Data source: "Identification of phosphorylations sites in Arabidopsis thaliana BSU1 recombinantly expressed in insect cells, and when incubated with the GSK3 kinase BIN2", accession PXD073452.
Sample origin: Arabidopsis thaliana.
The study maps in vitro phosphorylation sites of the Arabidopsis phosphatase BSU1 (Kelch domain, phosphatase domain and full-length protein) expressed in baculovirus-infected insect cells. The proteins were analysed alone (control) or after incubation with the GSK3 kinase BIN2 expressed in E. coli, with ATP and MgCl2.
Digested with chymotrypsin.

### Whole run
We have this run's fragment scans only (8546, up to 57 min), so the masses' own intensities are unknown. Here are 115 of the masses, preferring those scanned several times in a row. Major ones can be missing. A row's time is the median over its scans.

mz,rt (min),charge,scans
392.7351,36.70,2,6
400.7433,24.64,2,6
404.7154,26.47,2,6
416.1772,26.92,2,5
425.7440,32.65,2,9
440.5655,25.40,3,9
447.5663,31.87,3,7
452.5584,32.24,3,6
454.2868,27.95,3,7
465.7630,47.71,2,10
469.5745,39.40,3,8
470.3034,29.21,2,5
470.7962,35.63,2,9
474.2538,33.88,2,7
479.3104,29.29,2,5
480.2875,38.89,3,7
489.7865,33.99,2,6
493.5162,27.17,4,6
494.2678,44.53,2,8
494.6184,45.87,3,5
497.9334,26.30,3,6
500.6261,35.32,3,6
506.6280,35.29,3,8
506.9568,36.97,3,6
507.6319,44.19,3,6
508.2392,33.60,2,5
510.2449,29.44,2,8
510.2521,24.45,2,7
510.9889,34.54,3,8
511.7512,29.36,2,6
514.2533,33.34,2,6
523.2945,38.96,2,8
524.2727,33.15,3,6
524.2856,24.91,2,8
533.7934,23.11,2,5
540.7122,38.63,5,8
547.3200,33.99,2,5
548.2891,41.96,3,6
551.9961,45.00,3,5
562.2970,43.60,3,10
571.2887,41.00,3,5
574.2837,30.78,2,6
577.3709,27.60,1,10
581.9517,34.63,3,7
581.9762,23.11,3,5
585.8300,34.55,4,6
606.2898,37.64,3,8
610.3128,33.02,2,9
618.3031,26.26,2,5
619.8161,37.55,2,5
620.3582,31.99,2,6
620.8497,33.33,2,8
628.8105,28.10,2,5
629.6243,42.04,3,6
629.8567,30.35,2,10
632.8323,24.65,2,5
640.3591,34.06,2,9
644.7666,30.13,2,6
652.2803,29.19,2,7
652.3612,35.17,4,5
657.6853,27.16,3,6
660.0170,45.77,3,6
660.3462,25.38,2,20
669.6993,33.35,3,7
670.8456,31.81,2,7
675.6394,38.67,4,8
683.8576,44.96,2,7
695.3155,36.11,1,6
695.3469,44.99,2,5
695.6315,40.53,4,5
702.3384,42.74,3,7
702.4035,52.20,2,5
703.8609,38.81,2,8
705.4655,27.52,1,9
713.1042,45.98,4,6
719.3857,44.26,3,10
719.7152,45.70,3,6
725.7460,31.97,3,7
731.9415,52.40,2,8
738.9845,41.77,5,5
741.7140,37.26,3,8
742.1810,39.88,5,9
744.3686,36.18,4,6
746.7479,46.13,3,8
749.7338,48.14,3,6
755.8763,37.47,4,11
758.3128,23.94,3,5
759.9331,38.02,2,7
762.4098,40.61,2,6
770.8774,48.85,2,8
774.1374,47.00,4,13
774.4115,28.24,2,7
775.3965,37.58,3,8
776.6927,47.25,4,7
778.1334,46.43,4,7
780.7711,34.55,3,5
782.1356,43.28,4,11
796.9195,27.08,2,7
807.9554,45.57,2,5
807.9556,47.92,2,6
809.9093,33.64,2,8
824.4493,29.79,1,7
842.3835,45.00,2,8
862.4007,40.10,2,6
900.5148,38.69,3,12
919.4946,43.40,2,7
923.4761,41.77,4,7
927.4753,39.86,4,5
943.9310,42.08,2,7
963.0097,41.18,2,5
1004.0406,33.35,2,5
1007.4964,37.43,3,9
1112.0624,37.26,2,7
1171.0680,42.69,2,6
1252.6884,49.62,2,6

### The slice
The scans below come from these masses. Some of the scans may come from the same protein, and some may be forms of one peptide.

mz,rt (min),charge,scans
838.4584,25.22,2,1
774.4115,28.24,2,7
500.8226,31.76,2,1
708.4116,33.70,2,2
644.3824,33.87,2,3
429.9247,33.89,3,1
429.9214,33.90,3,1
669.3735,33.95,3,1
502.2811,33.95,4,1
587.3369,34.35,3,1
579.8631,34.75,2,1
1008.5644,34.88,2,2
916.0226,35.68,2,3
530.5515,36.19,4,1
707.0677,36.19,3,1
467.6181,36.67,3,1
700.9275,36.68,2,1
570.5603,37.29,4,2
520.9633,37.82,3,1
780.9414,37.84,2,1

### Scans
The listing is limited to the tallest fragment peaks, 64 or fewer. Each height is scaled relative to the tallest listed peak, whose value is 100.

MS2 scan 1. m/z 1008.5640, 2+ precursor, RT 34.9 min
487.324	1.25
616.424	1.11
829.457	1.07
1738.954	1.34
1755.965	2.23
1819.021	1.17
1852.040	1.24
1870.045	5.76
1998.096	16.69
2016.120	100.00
Best candidate: QAKC(cam)LETGETVAIKKVLQ [60%]
Annotated peaks:
- y4, 487.324
- b15^2, 829.457
- b17, 1870.045
- b16-18, 1738.954
- b17-18, 1852.040
- prec, 2016.120

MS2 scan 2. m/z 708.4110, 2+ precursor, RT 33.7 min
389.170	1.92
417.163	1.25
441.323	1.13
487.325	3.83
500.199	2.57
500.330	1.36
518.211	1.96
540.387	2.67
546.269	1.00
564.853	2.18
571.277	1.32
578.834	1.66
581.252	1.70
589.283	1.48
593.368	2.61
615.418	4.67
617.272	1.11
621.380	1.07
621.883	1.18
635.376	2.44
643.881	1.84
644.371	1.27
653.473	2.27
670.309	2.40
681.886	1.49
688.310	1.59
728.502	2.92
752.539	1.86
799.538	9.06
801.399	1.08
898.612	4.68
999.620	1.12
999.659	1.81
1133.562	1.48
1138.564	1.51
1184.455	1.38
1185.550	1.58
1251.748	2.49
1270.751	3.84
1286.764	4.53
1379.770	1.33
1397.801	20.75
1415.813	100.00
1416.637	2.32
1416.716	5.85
Best candidate: ETGETVAIKKVLQ [99%]
Annotated peaks:
- y4, 487.325
- y5, 615.418
- y6, 728.502
- y7, 799.538
- y8, 898.612
- y9, 999.659
- y9^2, 500.330
- y10^2, 564.853
- y11^2, 593.368
- y12, 1286.764
- y12^2, 643.881
- b4, 417.163
- b5, 518.211
- b6, 617.272
- b7, 688.310
- b8, 801.399
- b11^2, 578.834
- b12^2, 635.376
- b5-18, 500.199
- b7-18, 670.309
- b12-18, 1251.748
- a4, 389.170
- a6, 589.283
- prec, 1415.813

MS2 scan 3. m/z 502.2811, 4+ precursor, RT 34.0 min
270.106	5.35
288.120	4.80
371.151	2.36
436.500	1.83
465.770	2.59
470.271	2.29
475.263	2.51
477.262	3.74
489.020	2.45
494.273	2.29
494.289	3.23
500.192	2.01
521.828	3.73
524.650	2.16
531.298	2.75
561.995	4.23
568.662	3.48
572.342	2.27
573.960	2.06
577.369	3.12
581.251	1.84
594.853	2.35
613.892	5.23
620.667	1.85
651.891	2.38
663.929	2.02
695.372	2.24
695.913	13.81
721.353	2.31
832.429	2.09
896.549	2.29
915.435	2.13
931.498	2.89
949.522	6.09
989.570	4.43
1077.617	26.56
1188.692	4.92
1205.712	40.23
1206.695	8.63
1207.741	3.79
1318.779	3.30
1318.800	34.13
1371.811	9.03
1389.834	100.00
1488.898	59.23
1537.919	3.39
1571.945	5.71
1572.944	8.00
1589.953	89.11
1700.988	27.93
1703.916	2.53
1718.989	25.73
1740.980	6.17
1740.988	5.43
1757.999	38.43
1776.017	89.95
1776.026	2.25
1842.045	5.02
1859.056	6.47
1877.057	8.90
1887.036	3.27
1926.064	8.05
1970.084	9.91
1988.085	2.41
Against scan 2, this peptide measures about 590.29 Da heavier. Shifted by that mass: that scan's y4 to 1077.617 (y8 here), y5 to 1205.712 (y9 here), y6 to 1318.800 (y10 here), y7 to 1389.834 (y11 here), y8 to 1488.898 (y12 here).
Best candidate: ETGETVAIKKVLQDRRY [99%]
Annotated peaks:
- y3, 494.289
- y7, 949.522
- y7^2, 475.263
- y8, 1077.617
- y9, 1205.712
- y10, 1318.800
- y11, 1389.834
- y12, 1488.898
- y13, 1589.953
- y14, 1718.989
- y15, 1776.017
- y16, 1877.057
- b3, 288.120
- y3-17, 477.262
- y9-17, 1188.692
- y9-17^2, 594.853
- y11-18, 1371.811
- y13-18, 1571.945
- y14-18, 1700.988
- y15-18, 1757.999
- y16-18, 1859.056
- b3-18, 270.106
- b5-18, 500.192
- y13-18+i, 1572.944

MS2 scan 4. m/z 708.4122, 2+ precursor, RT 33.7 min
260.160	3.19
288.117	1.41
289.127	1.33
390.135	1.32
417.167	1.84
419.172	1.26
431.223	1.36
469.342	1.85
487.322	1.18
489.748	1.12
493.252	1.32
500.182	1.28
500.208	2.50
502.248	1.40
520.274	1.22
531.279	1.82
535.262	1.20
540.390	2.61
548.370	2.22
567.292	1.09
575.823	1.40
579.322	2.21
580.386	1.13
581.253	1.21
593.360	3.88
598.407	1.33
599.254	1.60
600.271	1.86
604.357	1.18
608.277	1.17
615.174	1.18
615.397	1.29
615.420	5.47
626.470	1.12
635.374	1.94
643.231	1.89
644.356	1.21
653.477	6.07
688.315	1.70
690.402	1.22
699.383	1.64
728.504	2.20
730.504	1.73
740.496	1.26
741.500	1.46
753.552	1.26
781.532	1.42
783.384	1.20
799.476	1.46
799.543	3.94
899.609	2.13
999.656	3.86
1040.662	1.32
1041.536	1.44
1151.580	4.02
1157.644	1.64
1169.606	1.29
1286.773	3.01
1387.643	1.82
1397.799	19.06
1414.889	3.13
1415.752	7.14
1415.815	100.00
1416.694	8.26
Same precursor as scan 2 and at about the same time. Shared peaks include scan 2's b12^2, y4, y5, y6, y7, y9, y11^2 and y12.
Best candidate: ETGETVAIKKVLQ [99%]
Annotated peaks:
- y2, 260.160
- y4, 487.322
- y5, 615.420
- y6, 728.504
- y7, 799.543
- y9, 999.656
- y11^2, 593.360
- y12, 1286.773
- b3, 288.117
- b4, 417.167
- b7, 688.315
- b12^2, 635.374
- b5-18, 500.208
- b8-18, 783.384
- prec, 1415.815

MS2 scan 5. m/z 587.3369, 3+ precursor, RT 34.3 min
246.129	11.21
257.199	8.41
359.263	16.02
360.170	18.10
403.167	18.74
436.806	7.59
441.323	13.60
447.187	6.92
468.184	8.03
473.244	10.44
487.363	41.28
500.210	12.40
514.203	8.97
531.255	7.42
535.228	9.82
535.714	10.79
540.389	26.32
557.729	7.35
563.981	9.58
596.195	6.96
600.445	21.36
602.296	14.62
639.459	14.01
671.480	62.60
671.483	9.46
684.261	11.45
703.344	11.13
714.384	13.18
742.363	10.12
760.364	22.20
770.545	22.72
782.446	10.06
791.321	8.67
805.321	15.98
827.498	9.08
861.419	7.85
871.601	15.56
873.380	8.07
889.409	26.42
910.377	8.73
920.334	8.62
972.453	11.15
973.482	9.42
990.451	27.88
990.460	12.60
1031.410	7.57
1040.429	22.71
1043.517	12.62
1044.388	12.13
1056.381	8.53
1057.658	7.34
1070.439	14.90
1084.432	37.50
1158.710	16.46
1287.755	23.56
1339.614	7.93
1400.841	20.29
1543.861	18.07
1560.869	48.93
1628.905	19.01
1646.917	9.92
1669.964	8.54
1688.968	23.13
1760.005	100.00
Best candidate: AKC(cam)LETGETVAIKKVL [99%]
Annotated peaks:
- y3, 359.263
- y4, 487.363
- y5, 600.445
- y6, 671.483
- y7, 770.545
- y8, 871.601
- y10, 1057.658
- y11, 1158.710
- y12, 1287.755
- y13, 1400.841
- y14, 1560.869
- y15, 1688.968
- b3, 360.170
- b5, 602.296
- b6, 703.344
- b7, 760.364
- b8, 889.409
- b9, 990.460
- b15, 1628.905
- y14-17, 1543.861
- b7-18, 742.363
- b9-18, 972.453
- a8, 861.419
- prec, 1760.005
- internal-KK, 257.199
- internal-C(cam)LE, 403.167

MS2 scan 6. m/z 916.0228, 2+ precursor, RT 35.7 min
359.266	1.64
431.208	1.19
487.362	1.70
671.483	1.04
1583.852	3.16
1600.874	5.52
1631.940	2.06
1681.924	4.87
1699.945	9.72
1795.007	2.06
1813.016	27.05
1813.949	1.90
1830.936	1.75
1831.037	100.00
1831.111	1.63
Relative to scan 5, this peptide measures about 71.04 Da heavier. Recurring here: scan 5's y3, y4 and y6. Moved by the same mass: that scan's b3 to 431.208 (b4 here), b15 to 1699.945 (b16 here), y14 to 1631.940 (y15 here).
Best candidate: QAKCLETGETVAIKKVL [90%]
Annotated peaks:
- y3, 359.266
- y4, 487.362
- y6, 671.483
- y15, 1631.940
- b4, 431.208
- b15, 1600.874
- b16, 1699.945
- b15-17, 1583.852
- b16-18, 1681.924
- prec, 1831.037

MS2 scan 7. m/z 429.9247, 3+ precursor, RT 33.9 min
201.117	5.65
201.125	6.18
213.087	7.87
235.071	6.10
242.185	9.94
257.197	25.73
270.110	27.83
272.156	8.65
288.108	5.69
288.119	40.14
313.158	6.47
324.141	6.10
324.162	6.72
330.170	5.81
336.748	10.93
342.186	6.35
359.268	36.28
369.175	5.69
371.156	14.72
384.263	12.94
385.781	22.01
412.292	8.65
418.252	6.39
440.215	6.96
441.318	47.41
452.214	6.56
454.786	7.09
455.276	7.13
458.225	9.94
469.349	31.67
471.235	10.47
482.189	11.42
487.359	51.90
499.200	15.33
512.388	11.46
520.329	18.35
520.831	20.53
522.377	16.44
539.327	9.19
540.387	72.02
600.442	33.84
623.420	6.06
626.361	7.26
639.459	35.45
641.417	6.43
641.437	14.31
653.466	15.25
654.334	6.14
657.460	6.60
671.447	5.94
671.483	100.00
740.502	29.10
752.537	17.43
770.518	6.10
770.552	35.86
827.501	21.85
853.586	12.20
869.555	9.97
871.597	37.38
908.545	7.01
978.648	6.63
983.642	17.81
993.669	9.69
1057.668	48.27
Compared with scan 2, the neutral mass is about 128.06 Da lighter. Moved by the same mass: that scan's y4 to 359.268 (y3 here), y5 to 487.359 (y4 here), y6 to 600.442 (y5 here), y7 to 671.483 (y6 here), y8 to 770.552 (y7 here).
Best candidate: ETGETVAIKKVL [99%]
Annotated peaks:
- y3, 359.268
- y4, 487.359
- y5, 600.442
- y6, 671.483
- y7, 770.552
- y7^2, 385.781
- y8, 871.597
- y10, 1057.668
- b3, 288.119
- y4-18, 469.349
- y8-18, 853.586
- y10-18^2, 520.329
- y10-17^2, 520.831
- b2-18, 213.087
- b3-18, 270.110
- internal-TV, 201.125
- internal-IK, 242.185
- internal-KK, 257.197
- internal-VAIK, 412.292
- internal-AIKK, 441.318

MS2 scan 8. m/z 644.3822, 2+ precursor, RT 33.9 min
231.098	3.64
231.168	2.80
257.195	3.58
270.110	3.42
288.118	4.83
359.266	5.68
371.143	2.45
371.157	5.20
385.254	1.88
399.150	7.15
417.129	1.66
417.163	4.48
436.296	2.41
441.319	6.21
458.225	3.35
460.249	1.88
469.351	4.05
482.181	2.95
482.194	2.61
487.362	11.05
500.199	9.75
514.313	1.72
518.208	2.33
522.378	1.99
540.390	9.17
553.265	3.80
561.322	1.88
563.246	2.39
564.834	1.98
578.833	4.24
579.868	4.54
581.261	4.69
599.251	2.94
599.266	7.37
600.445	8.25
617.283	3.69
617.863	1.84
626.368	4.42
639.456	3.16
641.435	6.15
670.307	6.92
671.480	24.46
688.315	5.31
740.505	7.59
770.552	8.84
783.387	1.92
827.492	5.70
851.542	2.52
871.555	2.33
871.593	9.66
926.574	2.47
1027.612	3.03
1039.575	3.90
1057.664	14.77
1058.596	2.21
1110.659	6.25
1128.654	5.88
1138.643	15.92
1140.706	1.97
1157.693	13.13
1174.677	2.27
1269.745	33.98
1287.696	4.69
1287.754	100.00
The same neutral mass as scan 7, at another charge and at about the same time. Shared peaks include that scan's b3, y3, y4, y5, y6, y7, y8 and y10.
Best candidate: ETGETVAIKKVL [99%]
Annotated peaks:
- y2, 231.168
- y3, 359.266
- y4, 487.362
- y5, 600.445
- y6, 671.480
- y7, 770.552
- y8, 871.593
- y8^2, 436.296
- y10, 1057.664
- y11^2, 579.868
- b2, 231.098
- b3, 288.118
- b4, 417.163
- b5, 518.208
- b6, 617.283
- b7, 688.315
- b11^2, 578.833
- y4-18, 469.351
- y11-18, 1140.706
- b3-18, 270.110
- b4-18, 399.150
- b5-18, 500.199
- b6-18, 599.266
- b7-18, 670.307
- b8-18, 783.387
- b10-18, 1039.575
- b11-18, 1138.643
- prec, 1287.754
- internal-AIKK, 441.319

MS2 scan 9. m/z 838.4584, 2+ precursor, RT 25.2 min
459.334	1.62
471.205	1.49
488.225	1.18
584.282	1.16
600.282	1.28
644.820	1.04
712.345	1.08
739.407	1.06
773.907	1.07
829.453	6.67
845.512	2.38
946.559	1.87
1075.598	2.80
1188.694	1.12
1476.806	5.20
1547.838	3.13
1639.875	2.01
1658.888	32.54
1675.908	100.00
Best candidate: QAKC(cam)LETGETVAIKK [99%]
Annotated peaks:
- y4, 459.334
- y8, 845.512
- y9, 946.559
- y10, 1075.598
- y11, 1188.694
- y13, 1476.806
- y14, 1547.838
- b4, 488.225
- b12^2, 644.820
- b4-17, 471.205
- b5-17, 584.282
- b6-18, 712.345
- b11-18^2, 600.282
- prec-18^2, 829.453
- prec, 1675.908

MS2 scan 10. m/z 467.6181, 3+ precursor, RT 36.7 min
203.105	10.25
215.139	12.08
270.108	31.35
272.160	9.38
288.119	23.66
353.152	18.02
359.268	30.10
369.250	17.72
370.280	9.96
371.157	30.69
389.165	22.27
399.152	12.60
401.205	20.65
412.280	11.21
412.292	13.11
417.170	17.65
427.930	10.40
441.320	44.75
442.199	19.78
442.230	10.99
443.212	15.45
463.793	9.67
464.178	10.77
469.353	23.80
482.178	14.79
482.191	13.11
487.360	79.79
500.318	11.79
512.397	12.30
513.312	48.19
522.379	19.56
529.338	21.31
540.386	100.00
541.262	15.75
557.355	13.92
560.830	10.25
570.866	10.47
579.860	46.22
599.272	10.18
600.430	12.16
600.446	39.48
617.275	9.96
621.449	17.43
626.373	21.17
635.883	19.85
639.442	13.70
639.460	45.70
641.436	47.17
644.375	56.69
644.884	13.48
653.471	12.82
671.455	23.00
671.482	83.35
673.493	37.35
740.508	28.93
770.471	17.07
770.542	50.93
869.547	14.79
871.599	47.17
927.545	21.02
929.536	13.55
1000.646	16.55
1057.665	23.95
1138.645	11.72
Against scan 7, the neutral mass is about 113.08 Da heavier. Recurring here: scan 7's y3, y4, y5, y6, y7, y8 and y10. Shifted by that mass: scan 7's b3 to 401.205 (b4 here).
Best candidate: LETGETVAIKKVL [99%]
Annotated peaks:
- y3, 359.268
- y4, 487.360
- y5, 600.446
- y6, 671.482
- y7, 770.542
- y8, 871.599
- y9, 1000.646
- y10, 1057.665
- y10^2, 529.338
- y11^2, 579.860
- y12^2, 644.375
- b4, 401.205
- y4-18, 469.353
- b12-18^2, 626.373
- a2, 215.139
- internal-ETG-18, 270.108
- internal-TVA, 272.160
- internal-ETG, 288.119
- internal-IKK, 370.280
- internal-TGET, 389.165
- internal-VAIK, 412.292
- internal-AIKK, 441.320

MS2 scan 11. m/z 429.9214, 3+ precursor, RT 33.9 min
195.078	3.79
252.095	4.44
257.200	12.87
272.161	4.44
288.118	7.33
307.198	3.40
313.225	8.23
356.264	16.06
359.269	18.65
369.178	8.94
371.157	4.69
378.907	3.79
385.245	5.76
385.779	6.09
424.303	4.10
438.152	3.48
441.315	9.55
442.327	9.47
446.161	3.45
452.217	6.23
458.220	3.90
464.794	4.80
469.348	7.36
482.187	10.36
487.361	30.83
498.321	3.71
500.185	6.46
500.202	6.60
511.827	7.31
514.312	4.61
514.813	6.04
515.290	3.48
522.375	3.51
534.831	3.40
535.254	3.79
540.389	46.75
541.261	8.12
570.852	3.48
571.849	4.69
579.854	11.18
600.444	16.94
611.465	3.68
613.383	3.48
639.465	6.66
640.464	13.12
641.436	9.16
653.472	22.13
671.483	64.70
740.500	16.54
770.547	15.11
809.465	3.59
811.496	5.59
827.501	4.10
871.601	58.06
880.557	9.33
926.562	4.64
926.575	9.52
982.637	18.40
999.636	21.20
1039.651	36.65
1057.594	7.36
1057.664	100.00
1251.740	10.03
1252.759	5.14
Same neutral mass as scan 8, in a different charge state and at about the same time. Shared peaks include scan 8's y3, y4, y5, y6, y7, y8, y10 and y11^2.
Best candidate: ETGETVAIKKVL [99%]
Annotated peaks:
- y3, 359.269
- y4, 487.361
- y5, 600.444
- y6, 671.483
- y7, 770.547
- y7^2, 385.779
- y8, 871.601
- y10, 1057.664
- y11^2, 579.854
- b3, 288.118
- b10, 1057.594
- y4-18, 469.348
- y9-18, 982.637
- y10-18, 1039.651
- y11-18^2, 570.852
- b5-18, 500.202
- internal-KK, 257.200
- internal-TVA, 272.161
- internal-AIK, 313.225
- internal-KKV, 356.264
- internal-TVAI, 385.245

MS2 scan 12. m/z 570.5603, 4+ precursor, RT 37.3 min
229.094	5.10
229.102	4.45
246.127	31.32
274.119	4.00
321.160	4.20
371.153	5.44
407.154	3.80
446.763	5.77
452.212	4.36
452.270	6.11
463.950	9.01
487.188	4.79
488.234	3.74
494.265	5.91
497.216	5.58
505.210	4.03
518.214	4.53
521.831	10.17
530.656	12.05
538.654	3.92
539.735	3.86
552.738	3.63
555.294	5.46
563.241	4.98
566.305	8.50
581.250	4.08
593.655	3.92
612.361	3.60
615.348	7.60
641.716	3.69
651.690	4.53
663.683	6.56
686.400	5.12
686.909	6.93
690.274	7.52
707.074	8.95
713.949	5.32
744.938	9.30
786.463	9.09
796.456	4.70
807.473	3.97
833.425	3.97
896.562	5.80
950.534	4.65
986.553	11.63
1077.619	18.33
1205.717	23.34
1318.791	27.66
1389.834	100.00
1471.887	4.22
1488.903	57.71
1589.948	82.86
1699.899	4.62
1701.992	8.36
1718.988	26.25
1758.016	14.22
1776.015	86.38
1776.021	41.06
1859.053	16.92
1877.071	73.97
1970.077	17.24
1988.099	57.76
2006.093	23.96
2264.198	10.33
Against scan 3, the neutral mass is about 273.12 Da heavier. The peaks in common include that scan's y9, y10, y11, y12, y13, y14, y15 and y16.
Best candidate: C(cam)LETGETVAIKKVLQDRRY [99%]
Annotated peaks:
- y8, 1077.619
- y9, 1205.717
- y10, 1318.791
- y11, 1389.834
- y11^3, 463.950
- y12, 1488.903
- y13, 1589.948
- y13^3, 530.656
- y14, 1718.988
- y15, 1776.015
- y16, 1877.071
- y17, 2006.093
- y18^3, 707.074
- b2, 274.119
- b6, 690.274
- y2-17, 321.160
- y6-17, 833.425
- y11-17^2, 686.909
- y12-17, 1471.887
- y13-18^2, 786.463
- y14-17, 1701.992
- y15-18, 1758.016
- y16-18, 1859.053
- y17-18, 1988.099
- a2, 246.127
- prec-17^4, 566.305

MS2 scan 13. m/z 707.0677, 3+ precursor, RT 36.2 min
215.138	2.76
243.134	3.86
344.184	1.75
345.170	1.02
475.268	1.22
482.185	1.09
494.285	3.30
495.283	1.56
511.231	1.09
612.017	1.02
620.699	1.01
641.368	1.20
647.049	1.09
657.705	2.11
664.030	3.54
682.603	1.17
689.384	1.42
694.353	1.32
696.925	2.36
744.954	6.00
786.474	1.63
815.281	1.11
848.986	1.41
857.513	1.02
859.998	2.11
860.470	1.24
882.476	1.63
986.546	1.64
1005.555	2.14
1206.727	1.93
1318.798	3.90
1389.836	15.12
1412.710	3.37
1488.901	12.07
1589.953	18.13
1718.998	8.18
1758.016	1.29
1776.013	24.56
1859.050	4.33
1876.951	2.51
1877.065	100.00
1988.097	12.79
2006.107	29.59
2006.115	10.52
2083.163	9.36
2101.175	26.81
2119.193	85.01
Relative to scan 3, the neutral mass is about 113.09 Da heavier. Recurring here: that scan's y7^2, y10, y11, y12, y13, y14, y15 and y16.
Best candidate: LETGETVAIKKVLQDRRY [99%]
Annotated peaks:
- y3, 494.285
- y7^2, 475.268
- y10, 1318.798
- y11, 1389.836
- y12, 1488.901
- y12^2, 744.954
- y13, 1589.953
- y14, 1718.998
- y14^2, 859.998
- y15, 1776.013
- y16, 1877.065
- y17, 2006.107
- b2, 243.134
- b3, 344.184
- y13-18^2, 786.474
- y15-18, 1758.016
- y16-18, 1859.050
- y17-18, 1988.097
- a2, 215.138
- prec, 2119.193

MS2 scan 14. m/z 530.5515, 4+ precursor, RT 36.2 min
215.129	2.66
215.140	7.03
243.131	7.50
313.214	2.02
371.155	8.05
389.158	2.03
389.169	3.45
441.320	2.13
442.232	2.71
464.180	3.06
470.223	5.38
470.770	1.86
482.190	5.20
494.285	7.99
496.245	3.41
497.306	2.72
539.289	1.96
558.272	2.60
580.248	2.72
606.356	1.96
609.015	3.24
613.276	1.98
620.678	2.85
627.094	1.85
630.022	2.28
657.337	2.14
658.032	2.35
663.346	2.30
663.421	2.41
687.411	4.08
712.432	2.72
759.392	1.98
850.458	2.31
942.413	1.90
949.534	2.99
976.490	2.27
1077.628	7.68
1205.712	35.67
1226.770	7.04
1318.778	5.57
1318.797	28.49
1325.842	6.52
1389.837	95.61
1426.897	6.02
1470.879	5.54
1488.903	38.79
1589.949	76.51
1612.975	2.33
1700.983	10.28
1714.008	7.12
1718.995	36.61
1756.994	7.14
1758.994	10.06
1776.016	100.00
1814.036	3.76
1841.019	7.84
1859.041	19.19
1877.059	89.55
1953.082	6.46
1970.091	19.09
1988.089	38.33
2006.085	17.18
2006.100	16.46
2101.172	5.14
Same neutral mass as scan 13, in a different charge state and at about the same time. The peaks in common include scan 13's y10, y11, y12, y13, y14, y15, y16 and y17.
Best candidate: LETGETVAIKKVLQDRRY [99%]
Annotated peaks:
- y3, 494.285
- y6, 850.458
- y8, 1077.628
- y9, 1205.712
- y10, 1318.797
- y11, 1389.837
- y12, 1488.903
- y13, 1589.949
- y14, 1718.995
- y15, 1776.016
- y16, 1877.059
- y17, 2006.100
- b2, 243.131
- y12-18, 1470.879
- y14-18, 1700.983
- y15-17, 1758.994
- y16-18, 1859.041
- y17-18, 1988.089
- a2, 215.140
- internal-TGET, 389.169
- internal-AIKK, 441.320

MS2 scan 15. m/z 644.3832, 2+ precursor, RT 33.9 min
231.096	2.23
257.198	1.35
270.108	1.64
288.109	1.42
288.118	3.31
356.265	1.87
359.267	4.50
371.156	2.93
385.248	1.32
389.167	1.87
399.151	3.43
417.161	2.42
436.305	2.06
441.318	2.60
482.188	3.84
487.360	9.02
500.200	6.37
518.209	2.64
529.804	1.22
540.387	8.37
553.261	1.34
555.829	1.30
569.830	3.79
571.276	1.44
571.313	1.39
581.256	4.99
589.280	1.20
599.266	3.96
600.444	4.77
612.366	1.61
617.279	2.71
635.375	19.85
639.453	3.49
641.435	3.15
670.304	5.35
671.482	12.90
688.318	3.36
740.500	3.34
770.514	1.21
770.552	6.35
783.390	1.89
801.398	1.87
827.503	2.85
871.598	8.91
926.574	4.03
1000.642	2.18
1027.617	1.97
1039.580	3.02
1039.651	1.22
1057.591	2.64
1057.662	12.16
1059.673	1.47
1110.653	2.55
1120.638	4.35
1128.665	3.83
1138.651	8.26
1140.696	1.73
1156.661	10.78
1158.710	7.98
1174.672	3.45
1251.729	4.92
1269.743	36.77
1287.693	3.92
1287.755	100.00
Same neutral mass as scan 7, at another charge and at about the same time. Shared peaks include scan 7's b3, y3, y4, y5, y6, y7, y8 and y10.
Best candidate: ETGETVAIKKVL [99%]
Annotated peaks:
- y3, 359.267
- y4, 487.360
- y5, 600.444
- y6, 671.482
- y7, 770.552
- y8, 871.598
- y8^2, 436.305
- y9, 1000.642
- y10, 1057.662
- y11, 1158.710
- b2, 231.096
- b3, 288.118
- b4, 417.161
- b5, 518.209
- b6, 617.279
- b7, 688.318
- b8, 801.398
- b10, 1057.591
- b11, 1156.661
- y10-18, 1039.651
- y11-18, 1140.696
- b3-18, 270.108
- b4-18, 399.151
- b5-18, 500.200
- b6-18, 599.266
- b7-18, 670.304
- b8-18, 783.390
- b10-18, 1039.580
- b11-18, 1138.651
- b11-18^2, 569.830
- a4, 389.167
- a6, 589.280
- a11, 1128.665
- prec-18^2, 635.375
- prec, 1287.755
- internal-KK, 257.198
- internal-KKV, 356.265
- internal-TVAI, 385.248
- internal-AIKK, 441.318

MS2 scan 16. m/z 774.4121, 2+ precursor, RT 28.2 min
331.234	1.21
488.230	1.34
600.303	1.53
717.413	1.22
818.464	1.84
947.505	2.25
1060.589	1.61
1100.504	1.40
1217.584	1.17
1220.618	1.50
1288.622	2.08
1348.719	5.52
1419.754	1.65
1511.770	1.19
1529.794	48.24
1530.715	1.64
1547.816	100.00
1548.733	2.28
Relative to scan 9, the neutral mass is about 128.09 Da lighter. The peaks in common include that scan's b4. Moved by the same mass: that scan's y4 to 331.234 (y3 here), y8 to 717.413 (y7 here), y9 to 818.464 (y8 here), y10 to 947.505 (y9 here), y11 to 1060.589 (y10 here).
Best candidate: QAKC(cam)LETGETVAIK [90%]
Annotated peaks:
- y3, 331.234
- y7, 717.413
- y8, 818.464
- y9, 947.505
- y10, 1060.589
- y11, 1220.618
- y12, 1348.719
- y13, 1419.754
- b4, 488.230
- b11, 1217.584
- b12, 1288.622
- b10-18, 1100.504
- prec, 1547.816

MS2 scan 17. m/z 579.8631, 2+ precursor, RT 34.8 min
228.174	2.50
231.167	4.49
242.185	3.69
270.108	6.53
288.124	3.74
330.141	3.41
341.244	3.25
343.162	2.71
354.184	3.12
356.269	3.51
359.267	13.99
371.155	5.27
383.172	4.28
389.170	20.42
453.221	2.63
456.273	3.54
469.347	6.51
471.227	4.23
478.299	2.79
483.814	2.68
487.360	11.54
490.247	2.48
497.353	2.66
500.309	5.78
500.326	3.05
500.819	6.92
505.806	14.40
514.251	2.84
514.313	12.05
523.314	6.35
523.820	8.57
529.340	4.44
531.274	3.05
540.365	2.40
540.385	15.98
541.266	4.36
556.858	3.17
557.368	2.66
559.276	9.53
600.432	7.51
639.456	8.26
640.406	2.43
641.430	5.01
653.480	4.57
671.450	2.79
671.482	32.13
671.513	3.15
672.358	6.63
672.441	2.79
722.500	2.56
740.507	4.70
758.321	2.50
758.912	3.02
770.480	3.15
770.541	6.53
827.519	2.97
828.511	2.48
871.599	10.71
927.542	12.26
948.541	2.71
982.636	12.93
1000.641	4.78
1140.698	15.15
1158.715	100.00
Compared with scan 11, this peptide measures about 129.03 Da lighter. Shared peaks include that scan's y3, y4, y6, y7 and y8.
Best candidate: TGETVAIKKVL [99%]
Annotated peaks:
- y2, 231.167
- y3, 359.267
- y4, 487.360
- y6, 671.482
- y7, 770.541
- y8, 871.599
- y9, 1000.641
- y9^2, 500.819
- y10^2, 529.340
- b3, 288.124
- b4, 389.170
- b6, 559.276
- b7, 672.358
- b10^2, 514.313
- y4-18, 469.347
- y9-18, 982.636
- b3-18, 270.108
- b4-18, 371.155
- b6-18, 541.266
- b10-17^2, 505.806
- prec, 1158.715
- internal-KKV, 356.269

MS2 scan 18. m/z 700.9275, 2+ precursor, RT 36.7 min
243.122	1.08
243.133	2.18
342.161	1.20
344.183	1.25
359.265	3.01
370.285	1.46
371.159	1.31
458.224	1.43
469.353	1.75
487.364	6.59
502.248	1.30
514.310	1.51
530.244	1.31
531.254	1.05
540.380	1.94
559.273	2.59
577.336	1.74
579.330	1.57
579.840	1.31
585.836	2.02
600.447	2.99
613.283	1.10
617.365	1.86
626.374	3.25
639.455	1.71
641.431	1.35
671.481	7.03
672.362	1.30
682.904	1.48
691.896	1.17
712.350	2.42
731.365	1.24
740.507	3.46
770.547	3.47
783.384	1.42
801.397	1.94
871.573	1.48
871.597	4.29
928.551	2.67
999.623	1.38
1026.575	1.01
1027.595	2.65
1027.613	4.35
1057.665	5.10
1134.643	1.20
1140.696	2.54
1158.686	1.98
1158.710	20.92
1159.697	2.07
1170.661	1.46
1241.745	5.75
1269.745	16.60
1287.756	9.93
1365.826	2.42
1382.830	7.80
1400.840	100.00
Same neutral mass as scan 10, at another charge and at about the same time. Recurring here: that scan's y3, y4, y5, y6, y7, y8 and y10.
Best candidate: LETGETVAIKKVL [99%]
Annotated peaks:
- y3, 359.265
- y4, 487.364
- y5, 600.447
- y6, 671.481
- y7, 770.547
- y8, 871.597
- y10, 1057.665
- y11, 1158.710
- y12, 1287.756
- b2, 243.133
- b3, 344.183
- b5, 530.244
- b8, 801.397
- b11, 1170.661
- b11^2, 585.836
- b12, 1269.745
- y4-18, 469.353
- y11-18, 1140.696
- b6-18, 613.283
- b7-18, 712.350
- b8-18, 783.384
- b11-17^2, 577.336
- b12-18^2, 626.374
- a5, 502.248
- a12, 1241.745
- prec, 1400.840

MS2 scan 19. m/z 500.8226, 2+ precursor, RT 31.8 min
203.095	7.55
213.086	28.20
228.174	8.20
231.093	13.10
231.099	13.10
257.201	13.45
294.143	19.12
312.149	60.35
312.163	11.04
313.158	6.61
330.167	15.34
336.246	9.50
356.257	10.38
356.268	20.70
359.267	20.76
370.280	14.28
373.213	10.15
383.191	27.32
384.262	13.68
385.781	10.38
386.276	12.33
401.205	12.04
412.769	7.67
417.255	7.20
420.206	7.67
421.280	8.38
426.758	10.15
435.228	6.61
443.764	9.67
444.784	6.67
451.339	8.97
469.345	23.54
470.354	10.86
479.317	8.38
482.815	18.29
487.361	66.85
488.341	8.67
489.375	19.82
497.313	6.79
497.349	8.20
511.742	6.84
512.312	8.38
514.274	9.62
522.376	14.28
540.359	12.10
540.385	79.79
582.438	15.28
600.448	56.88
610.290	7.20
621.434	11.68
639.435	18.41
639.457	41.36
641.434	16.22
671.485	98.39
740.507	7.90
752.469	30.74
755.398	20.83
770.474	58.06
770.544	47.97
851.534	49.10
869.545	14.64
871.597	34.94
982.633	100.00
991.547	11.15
Relative to scan 17, the neutral mass is about 158.08 Da lighter. Shared peaks include that scan's y3, y4, y6, y7 and y8. Moved by the same mass: that scan's b6 to 401.205 (b4 here).
Best candidate: ETVAIKKVL [99%]
Annotated peaks:
- y3, 359.267
- y4, 487.361
- y5, 600.448
- y6, 671.485
- y6^2, 336.246
- y7, 770.544
- y7^2, 385.781
- y8, 871.597
- b2, 231.099
- b3, 330.167
- b4, 401.205
- b7, 770.474
- b8, 869.545
- b2-18, 213.086
- b4-18, 383.191
- b7-18, 752.469
- b8-18, 851.534
- b8-17^2, 426.758
- internal-KV, 228.174
- internal-KK, 257.201
- internal-KKV, 356.268
- internal-IKK, 370.280

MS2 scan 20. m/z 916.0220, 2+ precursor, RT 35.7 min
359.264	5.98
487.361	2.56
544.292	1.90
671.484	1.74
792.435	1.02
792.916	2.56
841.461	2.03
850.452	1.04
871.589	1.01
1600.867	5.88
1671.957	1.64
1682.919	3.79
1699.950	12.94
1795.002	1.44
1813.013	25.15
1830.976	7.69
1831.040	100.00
Same precursor as scan 6 and at about the same time. Shared peaks include that scan's b15, b16, y3, y4 and y6.
Best candidate: QAKCLETGETVAIKKVL [90%]
Annotated peaks:
- y3, 359.264
- y4, 487.361
- y6, 671.484
- y8, 871.589
- b5, 544.292
- b15, 1600.867
- b16, 1699.950
- b15-17^2, 792.435
- b16-17, 1682.919
- b16-18^2, 841.461
- a16, 1671.957
- prec, 1831.040

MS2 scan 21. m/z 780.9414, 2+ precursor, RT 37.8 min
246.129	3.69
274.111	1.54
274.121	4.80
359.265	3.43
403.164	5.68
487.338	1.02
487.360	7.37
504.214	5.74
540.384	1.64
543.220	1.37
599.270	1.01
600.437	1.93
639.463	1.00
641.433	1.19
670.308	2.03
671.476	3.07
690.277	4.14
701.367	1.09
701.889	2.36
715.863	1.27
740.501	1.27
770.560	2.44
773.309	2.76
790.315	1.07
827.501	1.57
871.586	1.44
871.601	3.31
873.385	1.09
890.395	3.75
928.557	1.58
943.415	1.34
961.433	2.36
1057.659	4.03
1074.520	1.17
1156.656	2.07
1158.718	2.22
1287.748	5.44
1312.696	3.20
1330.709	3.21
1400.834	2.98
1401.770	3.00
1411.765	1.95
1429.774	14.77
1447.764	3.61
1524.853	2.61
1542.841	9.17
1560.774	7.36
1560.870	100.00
Against scan 18, this peptide measures about 160.03 Da heavier. Recurring here: that scan's y4, y5, y6, y7, y8, y10, y11 and y12. Moved by the same mass: that scan's b2 to 403.164 (b3 here), b3 to 504.214 (b4 here), b5 to 690.277 (b6 here), b8 to 961.433 (b9 here), b11 to 1330.709 (b12 here).
Best candidate: C(cam)LETGETVAIKKVL [99%]
Annotated peaks:
- y3, 359.265
- y4, 487.360
- y5, 600.437
- y6, 671.476
- y7, 770.560
- y8, 871.601
- y10, 1057.659
- y11, 1158.718
- y12, 1287.748
- y13, 1400.834
- b2, 274.121
- b3, 403.164
- b4, 504.214
- b6, 690.277
- b8, 890.395
- b9, 961.433
- b10, 1074.520
- b12, 1330.709
- b13, 1429.774
- b5-18, 543.220
- b7-18, 773.309
- b9-18, 943.415
- b12-18, 1312.696
- b13-18, 1411.765
- a2, 246.129
- a13, 1401.770
- prec, 1560.870

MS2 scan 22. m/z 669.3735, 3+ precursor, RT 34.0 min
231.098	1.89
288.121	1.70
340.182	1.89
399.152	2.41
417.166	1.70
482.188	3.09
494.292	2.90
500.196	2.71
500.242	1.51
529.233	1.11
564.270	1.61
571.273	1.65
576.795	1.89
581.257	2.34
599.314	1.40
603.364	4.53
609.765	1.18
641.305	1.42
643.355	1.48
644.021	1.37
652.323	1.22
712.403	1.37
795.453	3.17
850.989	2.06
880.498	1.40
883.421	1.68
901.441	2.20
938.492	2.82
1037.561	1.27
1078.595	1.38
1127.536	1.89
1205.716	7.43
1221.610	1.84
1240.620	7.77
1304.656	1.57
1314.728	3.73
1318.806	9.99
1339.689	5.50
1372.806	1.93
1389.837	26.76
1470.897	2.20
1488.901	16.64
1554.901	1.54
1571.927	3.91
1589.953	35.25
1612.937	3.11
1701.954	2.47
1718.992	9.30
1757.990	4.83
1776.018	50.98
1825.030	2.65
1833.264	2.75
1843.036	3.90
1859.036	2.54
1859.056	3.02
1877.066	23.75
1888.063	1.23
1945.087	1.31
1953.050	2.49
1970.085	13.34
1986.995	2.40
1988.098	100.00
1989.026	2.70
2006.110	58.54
The same neutral mass as scan 3, at another charge and at about the same time. The peaks in common include that scan's y9, y10, y11, y12, y13, y14, y15 and y16.
Best candidate: ETGETVAIKKVLQDRRY [99%]
Annotated peaks:
- y3, 494.292
- y9, 1205.716
- y9^2, 603.364
- y10, 1318.806
- y11, 1389.837
- y12, 1488.901
- y13, 1589.953
- y14, 1718.992
- y15, 1776.018
- y16, 1877.066
- b2, 231.098
- b3, 288.121
- b4, 417.166
- b16, 1825.030
- y11-17, 1372.806
- y12-18, 1470.897
- y13-18, 1571.927
- y14-17, 1701.954
- y14-18^2, 850.989
- y15-18, 1757.990
- y16-18, 1859.056
- b4-18, 399.152
- b5-18, 500.196
- prec, 2006.110

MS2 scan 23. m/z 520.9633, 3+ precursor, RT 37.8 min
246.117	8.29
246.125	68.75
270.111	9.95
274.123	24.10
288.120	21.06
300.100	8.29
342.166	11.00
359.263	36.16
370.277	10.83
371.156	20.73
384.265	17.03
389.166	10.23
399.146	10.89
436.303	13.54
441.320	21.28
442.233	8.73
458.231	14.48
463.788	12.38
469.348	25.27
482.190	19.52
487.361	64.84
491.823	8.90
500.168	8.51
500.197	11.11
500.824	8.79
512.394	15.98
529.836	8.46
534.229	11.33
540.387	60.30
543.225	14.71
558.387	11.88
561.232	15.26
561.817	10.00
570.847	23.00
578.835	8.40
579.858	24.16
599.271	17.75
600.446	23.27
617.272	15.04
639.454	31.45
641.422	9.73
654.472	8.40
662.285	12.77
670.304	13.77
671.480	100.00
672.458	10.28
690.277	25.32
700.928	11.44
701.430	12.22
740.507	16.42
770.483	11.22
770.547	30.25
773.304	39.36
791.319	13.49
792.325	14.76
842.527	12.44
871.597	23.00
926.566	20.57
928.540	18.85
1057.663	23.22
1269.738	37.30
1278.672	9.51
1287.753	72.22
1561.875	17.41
Same neutral mass as scan 21, in a different charge state and at about the same time. The peaks in common include that scan's y3, y4, y5, y6, y7, y8, y10 and y12.
Best candidate: C(cam)LETGETVAIKKVL [99%]
Annotated peaks:
- y3, 359.263
- y4, 487.361
- y5, 600.446
- y6, 671.480
- y7, 770.547
- y8, 871.597
- y8^2, 436.303
- y9^2, 500.824
- y10, 1057.663
- y11^2, 579.858
- y12, 1287.753
- y13^2, 700.928
- b2, 274.123
- b5, 561.232
- b6, 690.277
- b7, 791.319
- y4-18, 469.348
- y9-18^2, 491.823
- y11-18^2, 570.847
- y12-18, 1269.738
- b5-18, 543.225
- a2, 246.125
- a6, 662.285
- internal-ETG, 288.120
- internal-TGET, 389.166
- internal-AIKK, 441.320
- y13^2+i, 701.430

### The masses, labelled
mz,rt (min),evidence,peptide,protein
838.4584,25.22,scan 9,QAKC(cam)LETGETVAIKK,ASK7 (or a close relative)
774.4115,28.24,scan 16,QAKC(cam)LETGETVAIK,ASK7 (or a close relative)
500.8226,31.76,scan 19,ETVAIKKVL,ASK7 (or a close relative)
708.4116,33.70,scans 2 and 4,ETGETVAIKKVLQ,ASK7 (or a close relative)
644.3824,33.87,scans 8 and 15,ETGETVAIKKVL,ASK7 (or a close relative)
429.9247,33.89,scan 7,ETGETVAIKKVL,ASK7 (or a close relative)
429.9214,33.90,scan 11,ETGETVAIKKVL,ASK7 (or a close relative)
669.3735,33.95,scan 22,ETGETVAIKKVLQDRRY,ASK7 (or a close relative)
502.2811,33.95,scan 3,ETGETVAIKKVLQDRRY,ASK7 (or a close relative)
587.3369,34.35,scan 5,AKC(cam)LETGETVAIKKVL,ASK7 (or a close relative)
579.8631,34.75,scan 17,TGETVAIKKVL,ASK7 (or a close relative)
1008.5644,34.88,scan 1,QAKC(cam)LETGETVAIKKVLQ (uncertain),"ASK7 (or a close relative), if the peptide is right"
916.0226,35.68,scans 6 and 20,QAKCLETGETVAIKKVL,ASK7 (or a close relative)
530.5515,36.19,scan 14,LETGETVAIKKVLQDRRY,ASK7 (or a close relative)
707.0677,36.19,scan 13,LETGETVAIKKVLQDRRY,ASK7 (or a close relative)
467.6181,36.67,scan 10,LETGETVAIKKVL,ASK7 (or a close relative)
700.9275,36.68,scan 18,LETGETVAIKKVL,ASK7 (or a close relative)
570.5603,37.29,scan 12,C(cam)LETGETVAIKKVLQDRRY,ASK7 (or a close relative)
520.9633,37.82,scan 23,C(cam)LETGETVAIKKVL,ASK7 (or a close relative)
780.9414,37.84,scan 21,C(cam)LETGETVAIKKVL,ASK7 (or a close relative)

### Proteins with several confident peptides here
- Scans 2, 3, 4, 5, 6, 7, 8, 9, 10, 11, 12, 13, 14, 15, 16, 17, 18, 19, 20, 21, 22 and 23: 13 peptides of Shaggy-related protein kinase eta (ASK7, Q39011). These scans cover residues 56-77 of its 380 residues. Each could also come from a close relative. Scan 1 may belong here too.